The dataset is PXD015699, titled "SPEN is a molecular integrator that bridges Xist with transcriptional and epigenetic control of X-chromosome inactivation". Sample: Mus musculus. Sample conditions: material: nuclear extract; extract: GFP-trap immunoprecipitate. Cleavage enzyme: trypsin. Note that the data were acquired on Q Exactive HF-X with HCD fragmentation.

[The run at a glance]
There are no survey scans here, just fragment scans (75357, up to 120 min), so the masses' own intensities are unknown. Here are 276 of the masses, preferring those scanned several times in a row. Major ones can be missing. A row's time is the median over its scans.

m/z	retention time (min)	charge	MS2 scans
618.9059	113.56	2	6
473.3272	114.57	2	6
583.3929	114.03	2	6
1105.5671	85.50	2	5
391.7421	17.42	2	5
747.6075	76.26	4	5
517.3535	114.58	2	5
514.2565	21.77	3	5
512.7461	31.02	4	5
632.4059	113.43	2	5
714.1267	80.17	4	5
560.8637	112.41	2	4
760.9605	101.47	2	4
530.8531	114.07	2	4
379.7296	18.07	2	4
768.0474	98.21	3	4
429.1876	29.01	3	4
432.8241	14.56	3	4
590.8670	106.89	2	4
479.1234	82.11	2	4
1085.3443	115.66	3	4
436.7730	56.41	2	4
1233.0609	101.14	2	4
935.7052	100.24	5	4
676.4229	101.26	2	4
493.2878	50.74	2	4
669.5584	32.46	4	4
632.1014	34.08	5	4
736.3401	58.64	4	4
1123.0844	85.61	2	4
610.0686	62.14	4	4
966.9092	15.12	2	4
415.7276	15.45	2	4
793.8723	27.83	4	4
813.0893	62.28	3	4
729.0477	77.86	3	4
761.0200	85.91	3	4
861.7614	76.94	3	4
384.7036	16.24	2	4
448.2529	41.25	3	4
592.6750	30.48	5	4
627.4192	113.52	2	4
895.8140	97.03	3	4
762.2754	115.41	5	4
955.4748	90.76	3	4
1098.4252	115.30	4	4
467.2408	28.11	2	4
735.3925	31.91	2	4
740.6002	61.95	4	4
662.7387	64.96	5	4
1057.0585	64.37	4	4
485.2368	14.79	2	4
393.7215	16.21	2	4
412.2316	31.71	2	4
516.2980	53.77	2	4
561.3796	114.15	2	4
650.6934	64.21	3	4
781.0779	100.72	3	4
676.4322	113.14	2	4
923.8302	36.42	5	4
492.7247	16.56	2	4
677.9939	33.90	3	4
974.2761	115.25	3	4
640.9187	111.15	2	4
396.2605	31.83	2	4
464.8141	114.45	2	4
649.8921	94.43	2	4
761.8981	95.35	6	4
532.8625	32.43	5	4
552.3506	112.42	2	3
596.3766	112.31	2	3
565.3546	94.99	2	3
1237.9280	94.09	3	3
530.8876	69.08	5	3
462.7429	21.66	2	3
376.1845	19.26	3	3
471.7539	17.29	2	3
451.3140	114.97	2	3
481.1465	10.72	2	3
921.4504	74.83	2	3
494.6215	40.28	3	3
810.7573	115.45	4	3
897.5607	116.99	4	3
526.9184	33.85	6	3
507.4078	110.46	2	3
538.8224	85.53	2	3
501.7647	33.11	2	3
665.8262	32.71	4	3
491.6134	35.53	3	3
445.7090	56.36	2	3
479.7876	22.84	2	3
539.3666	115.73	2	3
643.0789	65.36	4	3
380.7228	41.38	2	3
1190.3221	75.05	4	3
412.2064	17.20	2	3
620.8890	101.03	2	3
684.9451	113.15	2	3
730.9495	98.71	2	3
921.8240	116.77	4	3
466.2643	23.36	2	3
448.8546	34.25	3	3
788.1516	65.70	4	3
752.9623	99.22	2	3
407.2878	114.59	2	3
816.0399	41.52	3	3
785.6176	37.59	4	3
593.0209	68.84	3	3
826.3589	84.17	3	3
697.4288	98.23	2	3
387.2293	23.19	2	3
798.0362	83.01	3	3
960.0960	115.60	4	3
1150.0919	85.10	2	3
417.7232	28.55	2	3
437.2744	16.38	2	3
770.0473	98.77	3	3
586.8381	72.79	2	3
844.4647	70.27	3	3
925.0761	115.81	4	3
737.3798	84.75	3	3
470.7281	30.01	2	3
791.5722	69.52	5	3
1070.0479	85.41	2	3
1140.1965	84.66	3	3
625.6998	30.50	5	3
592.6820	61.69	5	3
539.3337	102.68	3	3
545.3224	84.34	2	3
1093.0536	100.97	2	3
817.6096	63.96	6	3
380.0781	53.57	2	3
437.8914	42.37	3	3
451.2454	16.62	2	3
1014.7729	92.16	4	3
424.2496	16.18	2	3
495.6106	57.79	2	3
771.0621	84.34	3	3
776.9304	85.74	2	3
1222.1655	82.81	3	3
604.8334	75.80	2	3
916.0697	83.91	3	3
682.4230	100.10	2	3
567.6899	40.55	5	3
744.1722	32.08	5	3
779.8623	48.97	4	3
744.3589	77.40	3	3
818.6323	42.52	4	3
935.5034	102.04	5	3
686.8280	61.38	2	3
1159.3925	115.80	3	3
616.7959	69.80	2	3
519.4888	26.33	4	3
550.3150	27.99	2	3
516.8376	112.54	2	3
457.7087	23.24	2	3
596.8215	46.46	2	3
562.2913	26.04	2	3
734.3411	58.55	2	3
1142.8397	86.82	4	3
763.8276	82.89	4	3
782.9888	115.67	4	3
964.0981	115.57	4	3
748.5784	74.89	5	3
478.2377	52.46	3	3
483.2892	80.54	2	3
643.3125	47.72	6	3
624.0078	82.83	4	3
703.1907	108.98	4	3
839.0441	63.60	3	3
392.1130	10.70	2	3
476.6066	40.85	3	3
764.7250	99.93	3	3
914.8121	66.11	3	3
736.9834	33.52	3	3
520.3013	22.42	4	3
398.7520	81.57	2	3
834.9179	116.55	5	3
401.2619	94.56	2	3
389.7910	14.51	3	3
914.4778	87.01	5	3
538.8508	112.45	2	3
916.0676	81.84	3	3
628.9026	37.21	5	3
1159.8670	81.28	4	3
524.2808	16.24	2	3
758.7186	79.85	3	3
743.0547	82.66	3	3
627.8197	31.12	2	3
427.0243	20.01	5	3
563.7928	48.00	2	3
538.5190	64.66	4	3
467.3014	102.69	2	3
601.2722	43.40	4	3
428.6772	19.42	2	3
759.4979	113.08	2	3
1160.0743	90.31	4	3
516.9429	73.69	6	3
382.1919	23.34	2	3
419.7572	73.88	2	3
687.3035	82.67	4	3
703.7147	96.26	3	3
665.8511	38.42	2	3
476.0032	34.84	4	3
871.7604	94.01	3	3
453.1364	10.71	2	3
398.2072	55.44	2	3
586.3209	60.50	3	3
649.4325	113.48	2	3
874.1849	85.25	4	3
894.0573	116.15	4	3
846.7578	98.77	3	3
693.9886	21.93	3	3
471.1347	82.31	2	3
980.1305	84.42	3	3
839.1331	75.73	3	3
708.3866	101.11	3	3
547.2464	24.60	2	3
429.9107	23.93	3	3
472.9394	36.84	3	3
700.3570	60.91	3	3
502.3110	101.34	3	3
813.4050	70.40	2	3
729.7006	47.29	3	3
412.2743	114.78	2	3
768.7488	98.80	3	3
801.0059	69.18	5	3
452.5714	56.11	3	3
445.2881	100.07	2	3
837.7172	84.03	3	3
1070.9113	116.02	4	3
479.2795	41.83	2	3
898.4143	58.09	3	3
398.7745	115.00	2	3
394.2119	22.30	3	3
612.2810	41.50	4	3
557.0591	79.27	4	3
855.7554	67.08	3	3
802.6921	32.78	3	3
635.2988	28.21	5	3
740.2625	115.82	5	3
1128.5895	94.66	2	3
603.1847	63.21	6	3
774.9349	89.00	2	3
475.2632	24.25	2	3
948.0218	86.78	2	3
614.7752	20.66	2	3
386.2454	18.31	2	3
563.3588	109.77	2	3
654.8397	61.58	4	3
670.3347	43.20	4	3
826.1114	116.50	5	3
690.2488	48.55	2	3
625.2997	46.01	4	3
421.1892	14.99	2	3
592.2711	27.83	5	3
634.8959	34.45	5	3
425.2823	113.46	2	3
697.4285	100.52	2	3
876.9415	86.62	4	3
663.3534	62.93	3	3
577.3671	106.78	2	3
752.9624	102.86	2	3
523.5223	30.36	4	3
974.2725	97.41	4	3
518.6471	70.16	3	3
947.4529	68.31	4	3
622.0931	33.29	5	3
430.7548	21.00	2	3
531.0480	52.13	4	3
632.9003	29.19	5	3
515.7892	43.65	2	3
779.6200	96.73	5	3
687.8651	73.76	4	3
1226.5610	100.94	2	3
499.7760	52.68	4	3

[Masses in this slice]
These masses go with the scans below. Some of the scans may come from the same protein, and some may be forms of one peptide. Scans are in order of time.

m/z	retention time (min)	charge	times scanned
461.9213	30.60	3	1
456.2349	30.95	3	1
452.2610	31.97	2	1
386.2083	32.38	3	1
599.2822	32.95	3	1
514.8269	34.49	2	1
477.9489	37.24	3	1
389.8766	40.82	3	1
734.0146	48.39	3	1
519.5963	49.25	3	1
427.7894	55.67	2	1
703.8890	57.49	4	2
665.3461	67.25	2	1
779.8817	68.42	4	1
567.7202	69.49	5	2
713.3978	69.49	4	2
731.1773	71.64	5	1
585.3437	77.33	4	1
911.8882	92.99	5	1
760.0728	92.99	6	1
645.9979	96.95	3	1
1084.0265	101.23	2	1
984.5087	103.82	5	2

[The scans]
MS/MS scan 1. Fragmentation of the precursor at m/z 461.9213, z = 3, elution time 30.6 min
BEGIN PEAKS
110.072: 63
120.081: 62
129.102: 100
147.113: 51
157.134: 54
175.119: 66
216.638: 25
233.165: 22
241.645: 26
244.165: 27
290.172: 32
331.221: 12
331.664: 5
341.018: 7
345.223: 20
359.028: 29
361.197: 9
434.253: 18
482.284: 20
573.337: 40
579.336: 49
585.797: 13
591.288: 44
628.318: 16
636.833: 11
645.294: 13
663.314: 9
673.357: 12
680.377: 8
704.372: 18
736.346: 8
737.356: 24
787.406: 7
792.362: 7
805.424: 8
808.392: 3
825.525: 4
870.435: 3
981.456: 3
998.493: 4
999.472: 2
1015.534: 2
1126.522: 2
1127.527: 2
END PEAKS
Assignments: 175.119 is y1 +R, 345.223 is y3 +AV, 482.284 is y4 +H, 241.645 is y4++, 579.336 is y5 +P, 290.172 is y5++, 591.288 is b5, 704.372 is b6 +I, 805.424 is b7 +T, 787.406 is b7-H2O, 110.072 is immonium H, 120.081 is immonium F
Assignment: ARFSEITPHAVR
Conf.: 99%
Protein: DNA topoisomerase 3-alpha (Top3a, O70157)

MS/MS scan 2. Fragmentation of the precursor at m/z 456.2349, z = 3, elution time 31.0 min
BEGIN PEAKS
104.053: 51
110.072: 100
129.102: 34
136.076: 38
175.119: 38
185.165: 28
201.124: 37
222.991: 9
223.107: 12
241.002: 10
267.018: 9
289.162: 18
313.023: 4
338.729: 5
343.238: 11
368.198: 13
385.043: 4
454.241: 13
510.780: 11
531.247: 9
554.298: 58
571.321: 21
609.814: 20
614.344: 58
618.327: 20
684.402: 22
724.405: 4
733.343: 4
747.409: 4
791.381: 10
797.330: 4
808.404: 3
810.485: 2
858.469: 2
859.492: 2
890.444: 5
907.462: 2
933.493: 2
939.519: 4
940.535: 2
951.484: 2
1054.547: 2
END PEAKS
Assignments: 175.119 is y1 +R, 808.404 is y6, 454.241 is y7++ +V, 510.780 is y8++ +I, 554.298 is y9++ +S, 618.327 is y10++ +Q, 791.381 is y6-NH3, 890.444 is y7-NH3, 609.814 is y10-NH3++, 104.053 is immonium M, 136.076 is immonium Y
Assignment: MQSIVYEANRR
Conf.: 99%
Protein: MORC family CW-type zinc finger protein 1 (Morc1, Q9WVL5)

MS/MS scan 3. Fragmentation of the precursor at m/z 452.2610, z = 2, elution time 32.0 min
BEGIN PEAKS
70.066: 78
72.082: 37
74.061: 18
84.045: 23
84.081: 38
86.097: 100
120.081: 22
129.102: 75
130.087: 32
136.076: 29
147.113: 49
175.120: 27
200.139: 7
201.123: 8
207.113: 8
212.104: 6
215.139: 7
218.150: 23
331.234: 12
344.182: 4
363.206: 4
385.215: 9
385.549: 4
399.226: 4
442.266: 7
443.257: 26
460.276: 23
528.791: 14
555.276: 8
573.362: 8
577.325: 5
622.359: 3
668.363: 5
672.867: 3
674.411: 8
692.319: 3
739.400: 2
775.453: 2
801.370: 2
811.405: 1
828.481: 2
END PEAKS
Assignments: 147.113 is y1 +K, 218.150 is y2 +A, 331.234 is y3 +L, 460.276 is y4 +E, 573.362 is y5 +I, 674.411 is y6 +T, 775.453 is y7 +T, 129.102 is y1-H2O, 130.087 is y1-NH3, 200.139 is y2-H2O, 201.123 is y2-NH3, 442.266 is y4-H2O, 212.104 is b2-H2O, 555.276 is b5-H2O, 668.363 is b6-H2O, 739.400 is b7-H2O, 443.257 is precursor-H2O++, 215.139 is internal-TI, 344.182 is internal-TIE, 74.061 is immonium T, 84.045 is immonium E-H2O, 84.081 is immonium K-NH3, 86.097 is immonium L/I
Assignment: QTTIELAK
Conf.: 99%
Protein: Histone acetyltransferase KAT2B (Kat2b, Q9JHD1)

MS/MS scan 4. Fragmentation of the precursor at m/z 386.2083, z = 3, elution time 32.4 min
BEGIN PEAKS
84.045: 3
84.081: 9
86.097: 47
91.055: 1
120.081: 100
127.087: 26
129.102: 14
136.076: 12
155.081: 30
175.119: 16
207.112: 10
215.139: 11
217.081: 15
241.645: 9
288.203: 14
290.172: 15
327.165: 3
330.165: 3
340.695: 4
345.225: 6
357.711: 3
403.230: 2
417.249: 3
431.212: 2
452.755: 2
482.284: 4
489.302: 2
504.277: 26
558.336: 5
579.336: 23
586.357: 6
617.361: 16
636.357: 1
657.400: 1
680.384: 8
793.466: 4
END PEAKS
Against scan 1, the neutral mass is about 227.14 Da lighter. Recurring here: scan 1's y1, y3, y4, y4++, y5 and y5++.
Assignments: 175.119 is y1 +R, 345.225 is y3 +AV, 482.284 is y4 +H, 241.645 is y4++, 579.336 is y5 +P, 290.172 is y5++, 680.384 is y6 +T, 340.695 is y6++, 793.466 is y7 +I, 452.755 is y8-H2O++, 207.112 is a2, 215.139 is internal-IT, 217.081 is internal-SE, 330.165 is internal-SEI, 431.212 is internal-SEIT, 84.045 is immonium E-H2O, 86.097 is immonium L/I, 120.081 is immonium F
Assignment: FSEITPHAVR
Conf.: 99%
Protein: DNA topoisomerase 3-alpha (Top3a, O70157)

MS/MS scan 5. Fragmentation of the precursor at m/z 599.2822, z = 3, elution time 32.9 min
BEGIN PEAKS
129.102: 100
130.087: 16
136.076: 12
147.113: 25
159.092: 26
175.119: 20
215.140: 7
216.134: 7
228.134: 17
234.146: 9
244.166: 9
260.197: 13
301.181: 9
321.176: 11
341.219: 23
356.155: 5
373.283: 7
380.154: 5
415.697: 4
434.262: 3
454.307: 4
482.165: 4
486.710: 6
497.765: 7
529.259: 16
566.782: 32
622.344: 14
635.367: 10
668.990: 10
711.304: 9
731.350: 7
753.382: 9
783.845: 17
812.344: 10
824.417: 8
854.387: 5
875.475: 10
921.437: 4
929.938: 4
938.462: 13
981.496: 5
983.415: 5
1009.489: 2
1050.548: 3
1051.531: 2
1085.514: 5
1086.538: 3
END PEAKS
Assignments: 147.113 is y1 +K, 234.146 is y2 +S, 321.176 is y3 +S, 434.262 is y4 +L, 622.344 is y6 +TS, 753.382 is y7 +M, 824.417 is y8 +A, 938.462 is y9 +N, 783.845 is y14++, 711.304 is b6, 356.155 is b6++, 486.710 is b8++ +FN, 129.102 is y1-H2O, 130.087 is y1-NH3, 216.134 is y2-H2O, 921.437 is y9-NH3, 482.165 is internal-DNDH
Assignment: TKDNDHFNAMTSLSSK
Conf.: 99%
Protein: Intermembrane lipid transfer protein VPS13A (Vps13a, Q5H8C4)

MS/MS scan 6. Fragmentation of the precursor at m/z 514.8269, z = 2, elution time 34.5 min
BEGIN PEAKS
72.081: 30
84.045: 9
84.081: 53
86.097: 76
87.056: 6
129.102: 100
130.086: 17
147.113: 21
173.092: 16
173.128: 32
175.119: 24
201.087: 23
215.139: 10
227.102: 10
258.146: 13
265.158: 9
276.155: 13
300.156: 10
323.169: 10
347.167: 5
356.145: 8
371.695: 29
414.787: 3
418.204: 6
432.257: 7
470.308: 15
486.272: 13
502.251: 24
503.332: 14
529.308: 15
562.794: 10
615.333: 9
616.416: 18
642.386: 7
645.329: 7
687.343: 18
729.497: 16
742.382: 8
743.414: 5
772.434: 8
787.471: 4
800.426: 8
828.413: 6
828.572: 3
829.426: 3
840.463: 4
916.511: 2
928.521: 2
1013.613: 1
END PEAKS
Assignments: 147.113 is y1 +K, 503.332 is y4 +TVR, 616.416 is y5 +L, 729.497 is y6 +L, 828.572 is y7 +V, 414.787 is y7++, 201.087 is b2 +EA, 300.156 is b3 +V, 129.102 is y1-H2O, 130.086 is y1-NH3, 173.092 is a2, 470.308 is internal-LTVR, 72.081 is immonium V, 84.045 is immonium E-H2O, 84.081 is immonium K-NH3, 86.097 is immonium L/I
Assignment: EAVLLTVRK
Conf.: 99%
Protein: DNA topoisomerase 3-alpha (Top3a, O70157)
Another precursor seems to contribute: RLTDSNLKIPEEK, 3+, precursor 514.95. Ions: 276.155 is y2, 502.251 is y4, 615.333 is y5, 687.343 is b6, 800.426 is b7, 928.521 is b8

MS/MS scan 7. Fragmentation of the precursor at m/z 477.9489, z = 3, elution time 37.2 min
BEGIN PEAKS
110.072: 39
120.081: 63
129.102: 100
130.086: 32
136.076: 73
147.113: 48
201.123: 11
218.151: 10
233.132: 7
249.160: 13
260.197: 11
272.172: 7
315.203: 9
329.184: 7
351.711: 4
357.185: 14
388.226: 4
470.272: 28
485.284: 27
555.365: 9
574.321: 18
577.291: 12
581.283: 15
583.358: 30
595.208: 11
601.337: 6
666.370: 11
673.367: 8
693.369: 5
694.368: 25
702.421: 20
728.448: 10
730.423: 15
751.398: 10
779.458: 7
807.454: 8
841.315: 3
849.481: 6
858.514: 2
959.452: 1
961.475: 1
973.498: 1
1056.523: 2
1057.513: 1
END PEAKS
Assignments: 147.113 is y1 +K, 218.151 is y2 +A, 574.321 is y5 +EVQ, 702.421 is y6 +K, 351.711 is y6++, 849.481 is y7 +F, 357.185 is b3 +RAE, 470.272 is b4 +L, 583.358 is b5 +L, 730.423 is b6 +F, 858.514 is b7 +K, 129.102 is y1-H2O, 130.086 is y1-NH3, 201.123 is y2-NH3, 329.184 is y3-NH3, 485.284 is b8-H2O++, 555.365 is a5, 120.081 is immonium F
Assignment: RAELLFKEVQAK
Conf.: 99%
Protein: MORC family CW-type zinc finger protein 1 (Morc1, Q9WVL5)

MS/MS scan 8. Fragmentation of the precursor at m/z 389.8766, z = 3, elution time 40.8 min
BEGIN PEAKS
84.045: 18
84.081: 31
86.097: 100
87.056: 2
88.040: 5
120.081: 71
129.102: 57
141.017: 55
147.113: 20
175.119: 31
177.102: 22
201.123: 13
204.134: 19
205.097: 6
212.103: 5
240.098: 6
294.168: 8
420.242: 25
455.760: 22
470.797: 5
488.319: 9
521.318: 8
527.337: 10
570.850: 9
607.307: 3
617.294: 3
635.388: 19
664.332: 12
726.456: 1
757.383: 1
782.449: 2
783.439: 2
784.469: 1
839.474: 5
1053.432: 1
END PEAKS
Assignments: 147.113 is y1 +K, 204.134 is y2 +G, 488.319 is y5 +KGV, 635.388 is y6 +F, 782.449 is y7 +F, 839.474 is y8 +G, 420.242 is y8++, 455.760 is y9++ +A, 129.102 is y1-H2O, 240.098 is b3-H2O, 84.045 is immonium E-H2O, 84.081 is immonium K-NH3, 120.081 is immonium F
Assignment: EGAAGFFKGVGK
Conf.: 99%
Protein: Intermembrane lipid transfer protein VPS13A (Vps13a, Q5H8C4)

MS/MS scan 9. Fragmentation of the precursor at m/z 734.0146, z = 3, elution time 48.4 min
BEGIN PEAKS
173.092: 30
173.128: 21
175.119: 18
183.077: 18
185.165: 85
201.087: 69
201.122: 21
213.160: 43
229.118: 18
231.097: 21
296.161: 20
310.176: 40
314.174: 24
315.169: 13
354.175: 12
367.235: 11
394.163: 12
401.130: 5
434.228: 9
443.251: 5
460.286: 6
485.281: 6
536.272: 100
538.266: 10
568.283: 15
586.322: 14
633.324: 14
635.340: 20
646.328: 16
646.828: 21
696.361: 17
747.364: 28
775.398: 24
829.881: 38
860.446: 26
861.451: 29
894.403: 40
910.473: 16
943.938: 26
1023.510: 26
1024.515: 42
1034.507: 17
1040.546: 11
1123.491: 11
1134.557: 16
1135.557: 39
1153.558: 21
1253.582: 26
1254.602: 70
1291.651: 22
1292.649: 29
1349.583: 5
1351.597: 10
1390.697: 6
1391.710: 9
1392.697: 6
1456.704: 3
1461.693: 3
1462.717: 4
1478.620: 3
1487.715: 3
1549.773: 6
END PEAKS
Assignments: 310.176 is y2 +YK, 536.272 is y4 +PE, 635.340 is y5 +V, 1040.546 is y8 +NYK, 1456.704 is y12, 829.881 is y14++ +SD, 894.403 is y15++ +E, 943.938 is y16++ +V, 201.087 is b2 +EA, 314.174 is b3 +I, 1023.510 is y8-NH3, 183.077 is b2-H2O, 296.161 is b3-H2O, 173.092 is a2
Assignment: EAIVESDSEAENYKVPEYK
Conf.: 99%
Protein: Intermembrane lipid transfer protein VPS13A (Vps13a, Q5H8C4)

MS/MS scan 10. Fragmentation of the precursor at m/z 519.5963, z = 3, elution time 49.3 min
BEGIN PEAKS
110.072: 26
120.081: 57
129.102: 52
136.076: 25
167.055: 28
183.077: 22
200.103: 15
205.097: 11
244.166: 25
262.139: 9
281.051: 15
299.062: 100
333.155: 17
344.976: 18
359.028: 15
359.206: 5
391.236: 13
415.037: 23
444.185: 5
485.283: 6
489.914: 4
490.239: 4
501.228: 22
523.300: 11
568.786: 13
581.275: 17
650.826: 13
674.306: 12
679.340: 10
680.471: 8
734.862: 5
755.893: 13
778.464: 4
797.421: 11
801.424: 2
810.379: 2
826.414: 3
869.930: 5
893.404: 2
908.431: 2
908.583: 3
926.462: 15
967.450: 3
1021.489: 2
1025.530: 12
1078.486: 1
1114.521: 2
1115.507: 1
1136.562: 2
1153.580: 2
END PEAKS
Assignments: 244.166 is y2 +PK, 391.236 is y3 +F, 797.421 is y6 +YKD, 926.462 is y7 +E, 1025.530 is y8 +V, 1153.580 is y9 +Q, 650.826 is y10++ +F, 679.340 is y11++ +G, 200.103 is b2 +AQ, 129.102 is y1-H2O, 1136.562 is y9-NH3, 568.786 is y9-NH3++, 734.862 is y12-NH3++, 183.077 is b2-NH3, 333.155 is internal-QGF, 120.081 is immonium F, 136.076 is immonium Y
Assignment: AQGFQVEYKDFPK
Conf.: 99%
Protein: Double-stranded RNA-binding protein Staufen homolog 1 (Stau1, Q9Z108)

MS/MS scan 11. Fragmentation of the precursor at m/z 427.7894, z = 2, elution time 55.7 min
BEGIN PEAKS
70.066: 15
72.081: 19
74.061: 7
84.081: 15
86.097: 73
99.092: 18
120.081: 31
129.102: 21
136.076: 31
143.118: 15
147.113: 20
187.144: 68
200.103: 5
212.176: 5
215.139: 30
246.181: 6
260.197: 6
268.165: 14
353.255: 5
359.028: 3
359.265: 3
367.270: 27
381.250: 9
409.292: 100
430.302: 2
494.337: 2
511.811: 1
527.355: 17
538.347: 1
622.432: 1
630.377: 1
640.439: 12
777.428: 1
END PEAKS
Assignments: 147.113 is y1 +K, 260.197 is y2 +I, 359.265 is y3 +V, 430.302 is y4 +A, 527.355 is y5 +P, 640.439 is y6 +L, 215.139 is b2 +TL, 129.102 is y1-H2O, 74.061 is a1, 187.144 is a2, 268.165 is internal-PAV, 381.250 is internal-LPAV, 70.066 is immonium P, 72.081 is immonium V, 84.081 is immonium K-NH3, 86.097 is immonium L/I
Assignment: TLLPAVIK
Conf.: 99%
Protein: IQ motif containing GTPase activating protein 3 (Iqgap3, F8VQ29)

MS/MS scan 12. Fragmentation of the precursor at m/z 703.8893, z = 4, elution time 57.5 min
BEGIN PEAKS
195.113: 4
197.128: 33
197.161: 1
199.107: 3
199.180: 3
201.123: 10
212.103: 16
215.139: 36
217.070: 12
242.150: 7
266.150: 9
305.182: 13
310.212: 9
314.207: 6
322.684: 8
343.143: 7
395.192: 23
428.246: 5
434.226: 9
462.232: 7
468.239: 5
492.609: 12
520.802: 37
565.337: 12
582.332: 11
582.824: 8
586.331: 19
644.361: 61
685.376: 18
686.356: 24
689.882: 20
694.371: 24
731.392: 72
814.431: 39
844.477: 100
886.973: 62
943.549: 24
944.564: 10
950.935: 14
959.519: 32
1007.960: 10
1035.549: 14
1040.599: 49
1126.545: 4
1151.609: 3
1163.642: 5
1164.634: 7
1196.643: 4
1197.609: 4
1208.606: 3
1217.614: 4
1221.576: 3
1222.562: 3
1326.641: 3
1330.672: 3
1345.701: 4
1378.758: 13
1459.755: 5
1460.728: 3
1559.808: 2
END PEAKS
Assignments: 305.182 is y3 +GTK, 434.226 is y4 +E, 644.361 is y6 +PL, 322.684 is y6++, 731.392 is y7 +S, 844.477 is y8 +L, 943.549 is y9 +V, 1040.599 is y10 +P, 520.802 is y10++, 215.139 is b2 +TL, 314.207 is b3 +V, 428.246 is b4 +N, 814.431 is b7 +KEE, 1378.758 is b12, 689.882 is b12++, 492.609 is b13+++ +P, 886.973 is b16++ +PAE, 197.128 is b2-H2O, 195.113 is internal-PP, 201.123 is internal-LS, 266.150 is internal-PPA, 310.212 is internal-PVL, 395.192 is internal-PPAE, 565.337 is internal-PPKEL
Assignment: TLVNKEEPPKELPPAEPVLSPLEGTK
Conf.: 99%
Protein: Polymerase delta-interacting protein 3 (Poldip3, Q8BG81)

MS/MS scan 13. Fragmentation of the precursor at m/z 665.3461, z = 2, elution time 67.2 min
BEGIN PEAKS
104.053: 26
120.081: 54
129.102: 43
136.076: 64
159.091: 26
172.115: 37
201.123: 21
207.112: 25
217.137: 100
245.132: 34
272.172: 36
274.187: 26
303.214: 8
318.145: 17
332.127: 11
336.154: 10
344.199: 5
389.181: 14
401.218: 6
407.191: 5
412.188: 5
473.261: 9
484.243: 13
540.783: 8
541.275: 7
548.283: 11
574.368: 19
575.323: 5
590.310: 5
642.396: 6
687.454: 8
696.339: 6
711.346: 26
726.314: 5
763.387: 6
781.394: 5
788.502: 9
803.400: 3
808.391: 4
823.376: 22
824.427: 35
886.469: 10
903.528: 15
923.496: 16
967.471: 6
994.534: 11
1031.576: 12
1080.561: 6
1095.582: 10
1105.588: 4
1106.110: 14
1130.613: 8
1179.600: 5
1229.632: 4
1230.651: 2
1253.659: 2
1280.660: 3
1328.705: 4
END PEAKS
Assignments: 272.172 is y2 +PR, 401.218 is y3 +E, 548.283 is y4 +F, 711.346 is y5 +Y, 824.427 is y6 +L, 923.496 is y7 +V, 994.534 is y8 +A, 1095.582 is y9 +T, 336.154 is b3 +AYT, 407.191 is b4 +A, 318.145 is b3-H2O, 389.181 is b4-H2O, 207.112 is a2, 120.081 is immonium F, 136.076 is immonium Y
Assignment: AYTAVLYFEPR
Conf.: 99%
Protein: MORC family CW-type zinc finger protein 1 (Morc1, Q9WVL5)

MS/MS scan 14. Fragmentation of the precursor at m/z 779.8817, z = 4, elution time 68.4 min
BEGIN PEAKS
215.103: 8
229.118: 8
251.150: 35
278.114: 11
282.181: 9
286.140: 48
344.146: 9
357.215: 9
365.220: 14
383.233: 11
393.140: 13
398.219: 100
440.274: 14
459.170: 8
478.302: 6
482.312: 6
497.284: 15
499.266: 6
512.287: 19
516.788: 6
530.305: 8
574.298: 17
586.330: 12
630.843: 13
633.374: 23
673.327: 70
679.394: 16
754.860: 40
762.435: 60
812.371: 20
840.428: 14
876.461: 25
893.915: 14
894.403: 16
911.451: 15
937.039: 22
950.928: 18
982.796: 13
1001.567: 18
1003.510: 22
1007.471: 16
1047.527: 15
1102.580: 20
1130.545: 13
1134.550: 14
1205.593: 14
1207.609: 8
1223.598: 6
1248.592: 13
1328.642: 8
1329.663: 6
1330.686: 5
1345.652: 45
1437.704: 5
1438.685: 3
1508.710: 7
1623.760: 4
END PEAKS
Assignments: nothing assigned
Assignment: unidentified

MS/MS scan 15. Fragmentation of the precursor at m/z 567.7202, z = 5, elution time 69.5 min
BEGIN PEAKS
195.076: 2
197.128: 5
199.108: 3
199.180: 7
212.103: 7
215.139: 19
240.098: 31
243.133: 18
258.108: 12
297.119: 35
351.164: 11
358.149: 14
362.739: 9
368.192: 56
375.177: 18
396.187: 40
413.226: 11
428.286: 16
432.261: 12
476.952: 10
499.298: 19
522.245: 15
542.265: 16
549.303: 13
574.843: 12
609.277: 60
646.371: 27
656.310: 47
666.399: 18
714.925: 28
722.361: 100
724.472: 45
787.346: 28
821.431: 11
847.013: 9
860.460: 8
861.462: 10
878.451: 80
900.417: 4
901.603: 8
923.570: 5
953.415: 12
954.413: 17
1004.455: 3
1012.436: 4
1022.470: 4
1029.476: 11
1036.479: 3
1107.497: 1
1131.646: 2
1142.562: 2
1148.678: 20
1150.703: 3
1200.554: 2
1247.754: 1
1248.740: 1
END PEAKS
Assignments: 428.286 is y4, 724.472 is y7 +PAK, 362.739 is y7++, 923.570 is y9 +AQ, 1148.678 is y11 +PQ, 574.843 is y11++, 1247.754 is y12 +V, 847.013 is y16++, 413.226 is b4, 542.265 is b5 +E, 656.310 is b6 +N, 787.346 is b7 +M, 1029.476 is b9 +LE, 1142.562 is b10 +I, 1131.646 is y11-NH3, 368.192 is internal-AQPA, 432.261 is internal-GFKV
Assignment: RNAAENMLEILGFKVPQAQPAKPALK
Conf.: 90%
Protein: Double-stranded RNA-binding protein Staufen homolog 1 (Stau1, Q9Z108)
Another precursor seems to contribute: RTIQFVDWCPTGFK, 3+, precursor 566.62. Ions: 499.298 is b4, 549.303 is y5, 646.371 is b5, 860.460 is b7, 953.415 is y8

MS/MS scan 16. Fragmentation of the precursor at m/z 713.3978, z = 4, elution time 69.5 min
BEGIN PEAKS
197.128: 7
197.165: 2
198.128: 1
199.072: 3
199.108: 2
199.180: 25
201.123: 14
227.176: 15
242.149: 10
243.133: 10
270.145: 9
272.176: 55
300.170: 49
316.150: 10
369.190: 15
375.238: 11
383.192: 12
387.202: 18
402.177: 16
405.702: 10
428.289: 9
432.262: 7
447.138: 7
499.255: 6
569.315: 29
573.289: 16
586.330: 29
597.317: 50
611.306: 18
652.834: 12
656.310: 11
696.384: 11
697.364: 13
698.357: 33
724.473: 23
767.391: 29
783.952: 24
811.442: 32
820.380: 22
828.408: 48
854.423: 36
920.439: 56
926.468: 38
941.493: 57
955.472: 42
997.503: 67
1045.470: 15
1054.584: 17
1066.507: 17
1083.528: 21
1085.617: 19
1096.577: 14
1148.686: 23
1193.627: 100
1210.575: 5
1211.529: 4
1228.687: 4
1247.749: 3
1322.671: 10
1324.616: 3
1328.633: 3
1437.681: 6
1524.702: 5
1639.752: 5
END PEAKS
Relative to scan 15, this peptide measures about 16.00 Da heavier. Shared peaks include scan 15's b6, y4, y7, y11 and y12. Shifted by that mass: that scan's b9 to 1045.470.
Assignments: 428.289 is y4, 724.473 is y7 +PAK, 1148.686 is y11, 1247.749 is y12 +V, 656.310 is b6, 402.177 is b7++ +M(+15.99), 1045.470 is b9 +LE
Assignment: RNAAENM(+15.99)LEILGFKVPQAQPAKPALK
Conf.: 90%
Protein: Double-stranded RNA-binding protein Staufen homolog 1 (Stau1, Q9Z108)
Another precursor seems to contribute: KESDLPSAILQTSGVSEFTK, 3+, precursor 713.04. Ions: 573.289 is b5, 611.306 is y5, 767.391 is y7, 828.408 is b8, 854.423 is y8, 941.493 is b9, 955.472 is y9, 1054.584 is b10, 1083.528 is y10

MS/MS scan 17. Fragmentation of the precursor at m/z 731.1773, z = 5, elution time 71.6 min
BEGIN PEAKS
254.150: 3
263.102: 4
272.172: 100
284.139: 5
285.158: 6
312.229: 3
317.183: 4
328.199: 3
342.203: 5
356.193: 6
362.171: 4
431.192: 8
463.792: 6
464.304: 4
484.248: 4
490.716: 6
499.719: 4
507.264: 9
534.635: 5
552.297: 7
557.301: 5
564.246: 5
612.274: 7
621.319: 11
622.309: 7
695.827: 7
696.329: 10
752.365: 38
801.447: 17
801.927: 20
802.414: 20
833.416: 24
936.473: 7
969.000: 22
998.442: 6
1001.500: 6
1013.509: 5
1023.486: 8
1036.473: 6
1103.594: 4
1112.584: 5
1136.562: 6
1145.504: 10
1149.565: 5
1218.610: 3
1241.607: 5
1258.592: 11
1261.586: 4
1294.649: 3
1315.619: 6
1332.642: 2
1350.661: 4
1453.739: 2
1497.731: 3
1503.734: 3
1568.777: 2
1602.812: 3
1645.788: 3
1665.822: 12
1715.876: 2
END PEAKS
Assignments: 272.172 is y2 +PR, 484.248 is y4 +PD, 1001.500 is y9, 1294.649 is y12 +GHV, 969.000 is y18++, 1013.509 is b9, 507.264 is b9++, 1112.584 is b10 +V, 621.319 is b11++ +E, 1503.734 is b13 +FD, 752.365 is b13++, 1602.812 is b14 +V, 1715.876 is b15 +L, 802.414 is y15-H2O++, 254.150 is b3-H2O, 263.102 is internal-FD, 362.171 is internal-FDV, 431.192 is internal-PAFD
Assignment: LSAPHLHQEVEFDVLPAFDVLGHVNTSSKPDPR
Conf.: 90%
Protein: 2'-5'-oligoadenylate synthase 1A (Oas1a, P11928)

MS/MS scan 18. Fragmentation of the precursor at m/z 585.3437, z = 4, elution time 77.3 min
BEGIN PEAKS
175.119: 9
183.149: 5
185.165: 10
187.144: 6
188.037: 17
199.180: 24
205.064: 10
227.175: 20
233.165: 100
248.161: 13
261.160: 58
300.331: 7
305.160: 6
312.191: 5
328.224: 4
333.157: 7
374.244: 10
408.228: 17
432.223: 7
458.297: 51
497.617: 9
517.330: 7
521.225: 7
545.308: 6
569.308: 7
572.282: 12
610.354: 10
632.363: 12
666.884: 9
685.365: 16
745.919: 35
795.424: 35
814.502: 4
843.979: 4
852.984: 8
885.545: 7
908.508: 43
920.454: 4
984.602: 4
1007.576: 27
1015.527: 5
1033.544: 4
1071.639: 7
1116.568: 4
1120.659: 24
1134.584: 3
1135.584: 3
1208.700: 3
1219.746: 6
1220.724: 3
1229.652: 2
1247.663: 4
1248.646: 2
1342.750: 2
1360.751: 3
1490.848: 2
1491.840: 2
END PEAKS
Assignments: 248.161 is y2 +TK, 458.297 is y4 +PL, 814.502 is y7 +DKI, 885.545 is y8 +A, 984.602 is y9 +V, 1071.639 is y10 +S, 1208.700 is y11 +H, 745.919 is y14++ +PAN, 497.617 is y14+++, 852.984 is y16++ +LT, 261.160 is b2 +LF, 408.228 is b3 +F, 843.979 is y16-H2O++, 233.165 is a2, 199.180 is internal-IL-CO, 227.175 is internal-IL, 312.191 is internal-LTP, 328.224 is internal-LLT, 374.244 is internal-FIL
Assignment: LFFILLTPANHSVADKIPLTK
Conf.: 99%
Protein: Intermembrane lipid transfer protein VPS13A (Vps13a, Q5H8C4)
Another precursor seems to contribute: GM(+15.99)GGAFVLVLYDEIKK, 3+, precursor 585.98. Ions: 205.064 is b2, 632.363 is y5, 795.424 is y6, 908.508 is y7, 1007.576 is y8, 1120.659 is y9

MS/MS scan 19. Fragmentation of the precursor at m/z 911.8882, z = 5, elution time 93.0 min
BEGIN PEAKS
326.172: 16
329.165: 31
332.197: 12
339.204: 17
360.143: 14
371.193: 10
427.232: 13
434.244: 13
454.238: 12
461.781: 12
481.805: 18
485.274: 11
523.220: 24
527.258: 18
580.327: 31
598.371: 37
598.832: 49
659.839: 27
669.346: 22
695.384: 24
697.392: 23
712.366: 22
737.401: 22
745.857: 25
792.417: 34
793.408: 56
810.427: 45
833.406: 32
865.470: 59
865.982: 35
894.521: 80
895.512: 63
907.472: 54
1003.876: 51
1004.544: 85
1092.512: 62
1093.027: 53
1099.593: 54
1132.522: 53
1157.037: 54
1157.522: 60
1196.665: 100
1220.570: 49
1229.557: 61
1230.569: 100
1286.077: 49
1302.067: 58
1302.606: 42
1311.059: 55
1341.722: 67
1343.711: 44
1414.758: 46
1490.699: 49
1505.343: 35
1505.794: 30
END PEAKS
Assignments: 1099.593 is y9, 1196.665 is y10 +P, 598.832 is y10++, 1343.711 is y11 +F, 1414.758 is y12 +A, 1003.876 is y26+++, 427.232 is b4, 810.427 is b7 +VHF, 907.472 is b8 +P, 454.238 is b8++, 1004.544 is b9 +P, 792.417 is b7-H2O, 793.408 is b7-NH3, 659.839 is b12-H2O++, 329.165 is internal-PCK, 339.204 is internal-QPI, 371.193 is internal-LEQ, 527.258 is internal-PPGFQ
Assignment: QANLVHFPPGFQPIPCKPLFFDLALNHVAFPPLEDKLEQK
Conf.: 60%
Protein: Signal recognition particle subunit SRP68 (Srp68, Q8BMA6), if the peptide is right

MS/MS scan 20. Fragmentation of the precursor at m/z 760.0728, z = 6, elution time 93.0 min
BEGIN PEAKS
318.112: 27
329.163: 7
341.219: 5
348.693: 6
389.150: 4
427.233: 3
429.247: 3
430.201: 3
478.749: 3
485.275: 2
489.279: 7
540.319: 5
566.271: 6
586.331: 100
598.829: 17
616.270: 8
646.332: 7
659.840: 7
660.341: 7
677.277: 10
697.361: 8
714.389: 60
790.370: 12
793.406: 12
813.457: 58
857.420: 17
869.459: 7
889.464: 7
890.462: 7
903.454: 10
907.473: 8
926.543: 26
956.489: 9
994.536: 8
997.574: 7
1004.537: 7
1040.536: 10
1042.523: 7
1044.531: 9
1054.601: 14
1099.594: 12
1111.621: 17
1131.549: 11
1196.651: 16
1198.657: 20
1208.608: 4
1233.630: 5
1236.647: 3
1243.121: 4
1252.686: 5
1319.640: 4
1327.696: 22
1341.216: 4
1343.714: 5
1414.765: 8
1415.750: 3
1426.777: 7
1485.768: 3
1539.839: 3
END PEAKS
Assignments: 889.464 is y7, 1099.594 is y9 +PL, 1196.651 is y10 +P, 598.829 is y10++, 1343.714 is y11 +F, 1414.765 is y12 +A, 1341.216 is y23++, 427.233 is b4, 907.473 is b8, 1004.537 is b9 +P, 1208.608 is b11 +GF, 646.332 is b6-NH3, 793.406 is b7-NH3, 890.462 is b8-NH3, 1044.531 is b10-NH3, 1319.640 is b12-NH3, 659.840 is b12-H2O++, 660.341 is b12-NH3++, 329.163 is internal-PCK
Assignment: QANLVHFPPGFQPIPCKPLFFDLALNHVAFPPLEDKLEQK
Conf.: 90%
Protein: Signal recognition particle subunit SRP68 (Srp68, Q8BMA6)

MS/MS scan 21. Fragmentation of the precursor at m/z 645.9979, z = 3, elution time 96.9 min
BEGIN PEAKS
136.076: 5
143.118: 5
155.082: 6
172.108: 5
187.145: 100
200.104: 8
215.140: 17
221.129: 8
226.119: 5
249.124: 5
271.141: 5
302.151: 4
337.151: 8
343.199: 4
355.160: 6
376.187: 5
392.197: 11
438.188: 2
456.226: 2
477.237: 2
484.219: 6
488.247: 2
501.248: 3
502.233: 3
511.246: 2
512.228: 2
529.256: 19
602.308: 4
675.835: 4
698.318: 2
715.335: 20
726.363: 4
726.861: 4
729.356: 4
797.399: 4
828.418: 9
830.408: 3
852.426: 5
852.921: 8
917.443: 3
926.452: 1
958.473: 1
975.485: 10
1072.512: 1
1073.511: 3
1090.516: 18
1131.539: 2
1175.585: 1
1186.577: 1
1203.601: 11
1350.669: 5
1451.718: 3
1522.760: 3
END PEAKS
Assignments: 392.197 is y3 +NMK, 529.256 is y4 +H, 715.335 is y5 +W, 828.418 is y6 +L, 975.485 is y7 +F, 488.247 is y7++, 1090.516 is y8 +D, 1203.601 is y9 +L, 602.308 is y9++, 1350.669 is y10 +F, 675.835 is y10++, 1451.718 is y11 +T, 726.363 is y11++, 1522.760 is y12 +A, 797.399 is y13++ +A, 215.140 is b2 +TL, 343.199 is b3 +Q, 511.246 is y4-H2O, 512.228 is y4-NH3, 1072.512 is y8-H2O, 1186.577 is y9-NH3, 852.426 is y14-H2O++, 852.921 is y14-NH3++, 187.145 is a2, 172.108 is internal-QA-CO, 200.104 is internal-QA, 221.129 is internal-TF-CO, 249.124 is internal-TF, 271.141 is internal-QAA, 376.187 is internal-FLD, 438.188 is internal-WHN, 477.237 is internal-TFLD, 726.861 is y11++ iso1
Assignment: TLQAATFLDFLWHNMK
Conf.: 99%
Protein: Transducin beta-like protein 3 (Tbl3, Q8C4J7)

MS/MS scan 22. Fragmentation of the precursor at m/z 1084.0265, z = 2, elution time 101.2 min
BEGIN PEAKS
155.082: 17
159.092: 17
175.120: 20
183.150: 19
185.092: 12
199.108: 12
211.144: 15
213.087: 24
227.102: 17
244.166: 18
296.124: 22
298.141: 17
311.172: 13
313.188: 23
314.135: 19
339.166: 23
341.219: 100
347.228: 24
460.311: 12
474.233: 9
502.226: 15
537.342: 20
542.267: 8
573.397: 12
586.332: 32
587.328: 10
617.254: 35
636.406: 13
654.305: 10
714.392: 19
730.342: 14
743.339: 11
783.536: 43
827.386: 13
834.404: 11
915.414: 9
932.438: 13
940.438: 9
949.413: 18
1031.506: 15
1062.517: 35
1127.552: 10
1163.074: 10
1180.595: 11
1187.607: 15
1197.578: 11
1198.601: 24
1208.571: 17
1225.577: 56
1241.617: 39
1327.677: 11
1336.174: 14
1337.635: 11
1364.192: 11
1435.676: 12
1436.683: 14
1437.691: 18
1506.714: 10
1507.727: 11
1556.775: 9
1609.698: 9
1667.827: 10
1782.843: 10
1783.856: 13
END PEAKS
Assignments: 244.166 is y2 +PK, 341.219 is y3 +P, 537.342 is y5 +PV, 636.406 is y6 +V, 1437.691 is y13, 339.166 is b3 +(-17.03)-QNL, 502.226 is b4 +Y, 617.254 is b5 +D, 730.342 is b6 +L, 311.172 is a3, 474.233 is a4
Assignment: (-17.03)-QNLYDLDEDDDIVVPVPPK
Conf.: 90%
Protein: Polymerase delta-interacting protein 3 (Poldip3, Q8BG81)

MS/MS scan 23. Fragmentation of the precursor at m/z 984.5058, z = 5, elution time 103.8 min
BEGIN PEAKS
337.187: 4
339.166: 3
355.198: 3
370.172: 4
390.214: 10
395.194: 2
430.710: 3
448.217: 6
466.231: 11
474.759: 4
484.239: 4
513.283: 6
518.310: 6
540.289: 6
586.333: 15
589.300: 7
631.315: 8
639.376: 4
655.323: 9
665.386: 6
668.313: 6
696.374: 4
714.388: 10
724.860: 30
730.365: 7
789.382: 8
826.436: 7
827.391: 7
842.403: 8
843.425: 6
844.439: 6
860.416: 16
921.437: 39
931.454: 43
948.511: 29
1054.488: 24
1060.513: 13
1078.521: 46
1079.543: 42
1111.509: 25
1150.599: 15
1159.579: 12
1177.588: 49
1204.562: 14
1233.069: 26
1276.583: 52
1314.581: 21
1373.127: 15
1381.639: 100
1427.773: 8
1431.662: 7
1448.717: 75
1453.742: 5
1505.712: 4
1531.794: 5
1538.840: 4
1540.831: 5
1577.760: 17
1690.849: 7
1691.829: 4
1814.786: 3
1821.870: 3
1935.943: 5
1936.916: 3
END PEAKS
Assignments: nothing assigned
Assignment: unassigned
Part of the spectrum fits: IGYNPDTVAFVPISGWNGDNMLEPSANMPWFKGWK, 4+, precursor 985.48. Ions: 390.214 is y3, 448.217 is b4, 518.310 is y4, 860.416 is b8, 931.454 is b9, 948.511 is y7, 1078.521 is b10, 1079.543 is y8, 1177.588 is b11, 1448.717 is y12, 1577.760 is y13, 1690.849 is y14, 1821.870 is y15

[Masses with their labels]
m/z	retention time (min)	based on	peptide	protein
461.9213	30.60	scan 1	ARFSEITPHAVR	Top3a
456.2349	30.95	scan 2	MQSIVYEANRR	Morc1
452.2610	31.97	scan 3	QTTIELAK	Kat2b
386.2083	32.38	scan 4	FSEITPHAVR	Top3a
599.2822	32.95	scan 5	TKDNDHFNAMTSLSSK	Vps13a
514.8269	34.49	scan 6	EAVLLTVRK	Top3a
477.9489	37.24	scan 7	RAELLFKEVQAK	Morc1
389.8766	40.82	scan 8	EGAAGFFKGVGK	Vps13a
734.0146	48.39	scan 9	EAIVESDSEAENYKVPEYK	Vps13a
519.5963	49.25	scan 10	AQGFQVEYKDFPK	Stau1
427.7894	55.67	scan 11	TLLPAVIK	Iqgap3
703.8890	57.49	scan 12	TLVNKEEPPKELPPAEPVLSPLEGTK	Poldip3
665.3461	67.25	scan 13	AYTAVLYFEPR	Morc1
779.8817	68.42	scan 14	not assigned	-
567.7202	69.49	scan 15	RNAAENMLEILGFKVPQAQPAKPALK	Stau1
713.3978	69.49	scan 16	RNAAENM(+15.99)LEILGFKVPQAQPAKPALK	Stau1
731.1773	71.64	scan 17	LSAPHLHQEVEFDVLPAFDVLGHVNTSSKPDPR	Oas1a
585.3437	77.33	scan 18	LFFILLTPANHSVADKIPLTK	Vps13a
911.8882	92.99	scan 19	QANLVHFPPGFQPIPCKPLFFDLALNHVAFPPLEDKLEQK (uncertain)	Srp68, if the peptide is right
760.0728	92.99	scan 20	QANLVHFPPGFQPIPCKPLFFDLALNHVAFPPLEDKLEQK	Srp68
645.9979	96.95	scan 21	TLQAATFLDFLWHNMK	Tbl3
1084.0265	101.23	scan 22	(-17.03)-QNLYDLDEDDDIVVPVPPK	Poldip3
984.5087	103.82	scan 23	not assigned	-

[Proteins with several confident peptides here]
- Scans 1, 4 and 6: 3 peptides of DNA topoisomerase 3-alpha (Top3a, O70157). These scans cover residues 176-187 and 820-828 of its 1003 residues.
- Scans 2, 7 and 13: 3 peptides of MORC family CW-type zinc finger protein 1 (Morc1, Q9WVL5). These scans cover residues 238-248, 297-308 and 867-877 of its 950 residues.
- Scans 5, 8, 9 and 18: 4 peptides of Intermembrane lipid transfer protein VPS13A (Vps13a, Q5H8C4). These scans cover residues 1805-1823, 1915-1951 and 2981-2992 of its 3166 residues.
- Scans 10, 15 and 16: 2 peptides of Double-stranded RNA-binding protein Staufen homolog 1 (Stau1, Q9Z108). These scans cover residues 252-277 and 409-421 of its 487 residues.
- Scans 12 and 22: 2 peptides of Polymerase delta-interacting protein 3 (Poldip3, Q8BG81). These scans cover residues 179-197 and 256-281 of its 420 residues.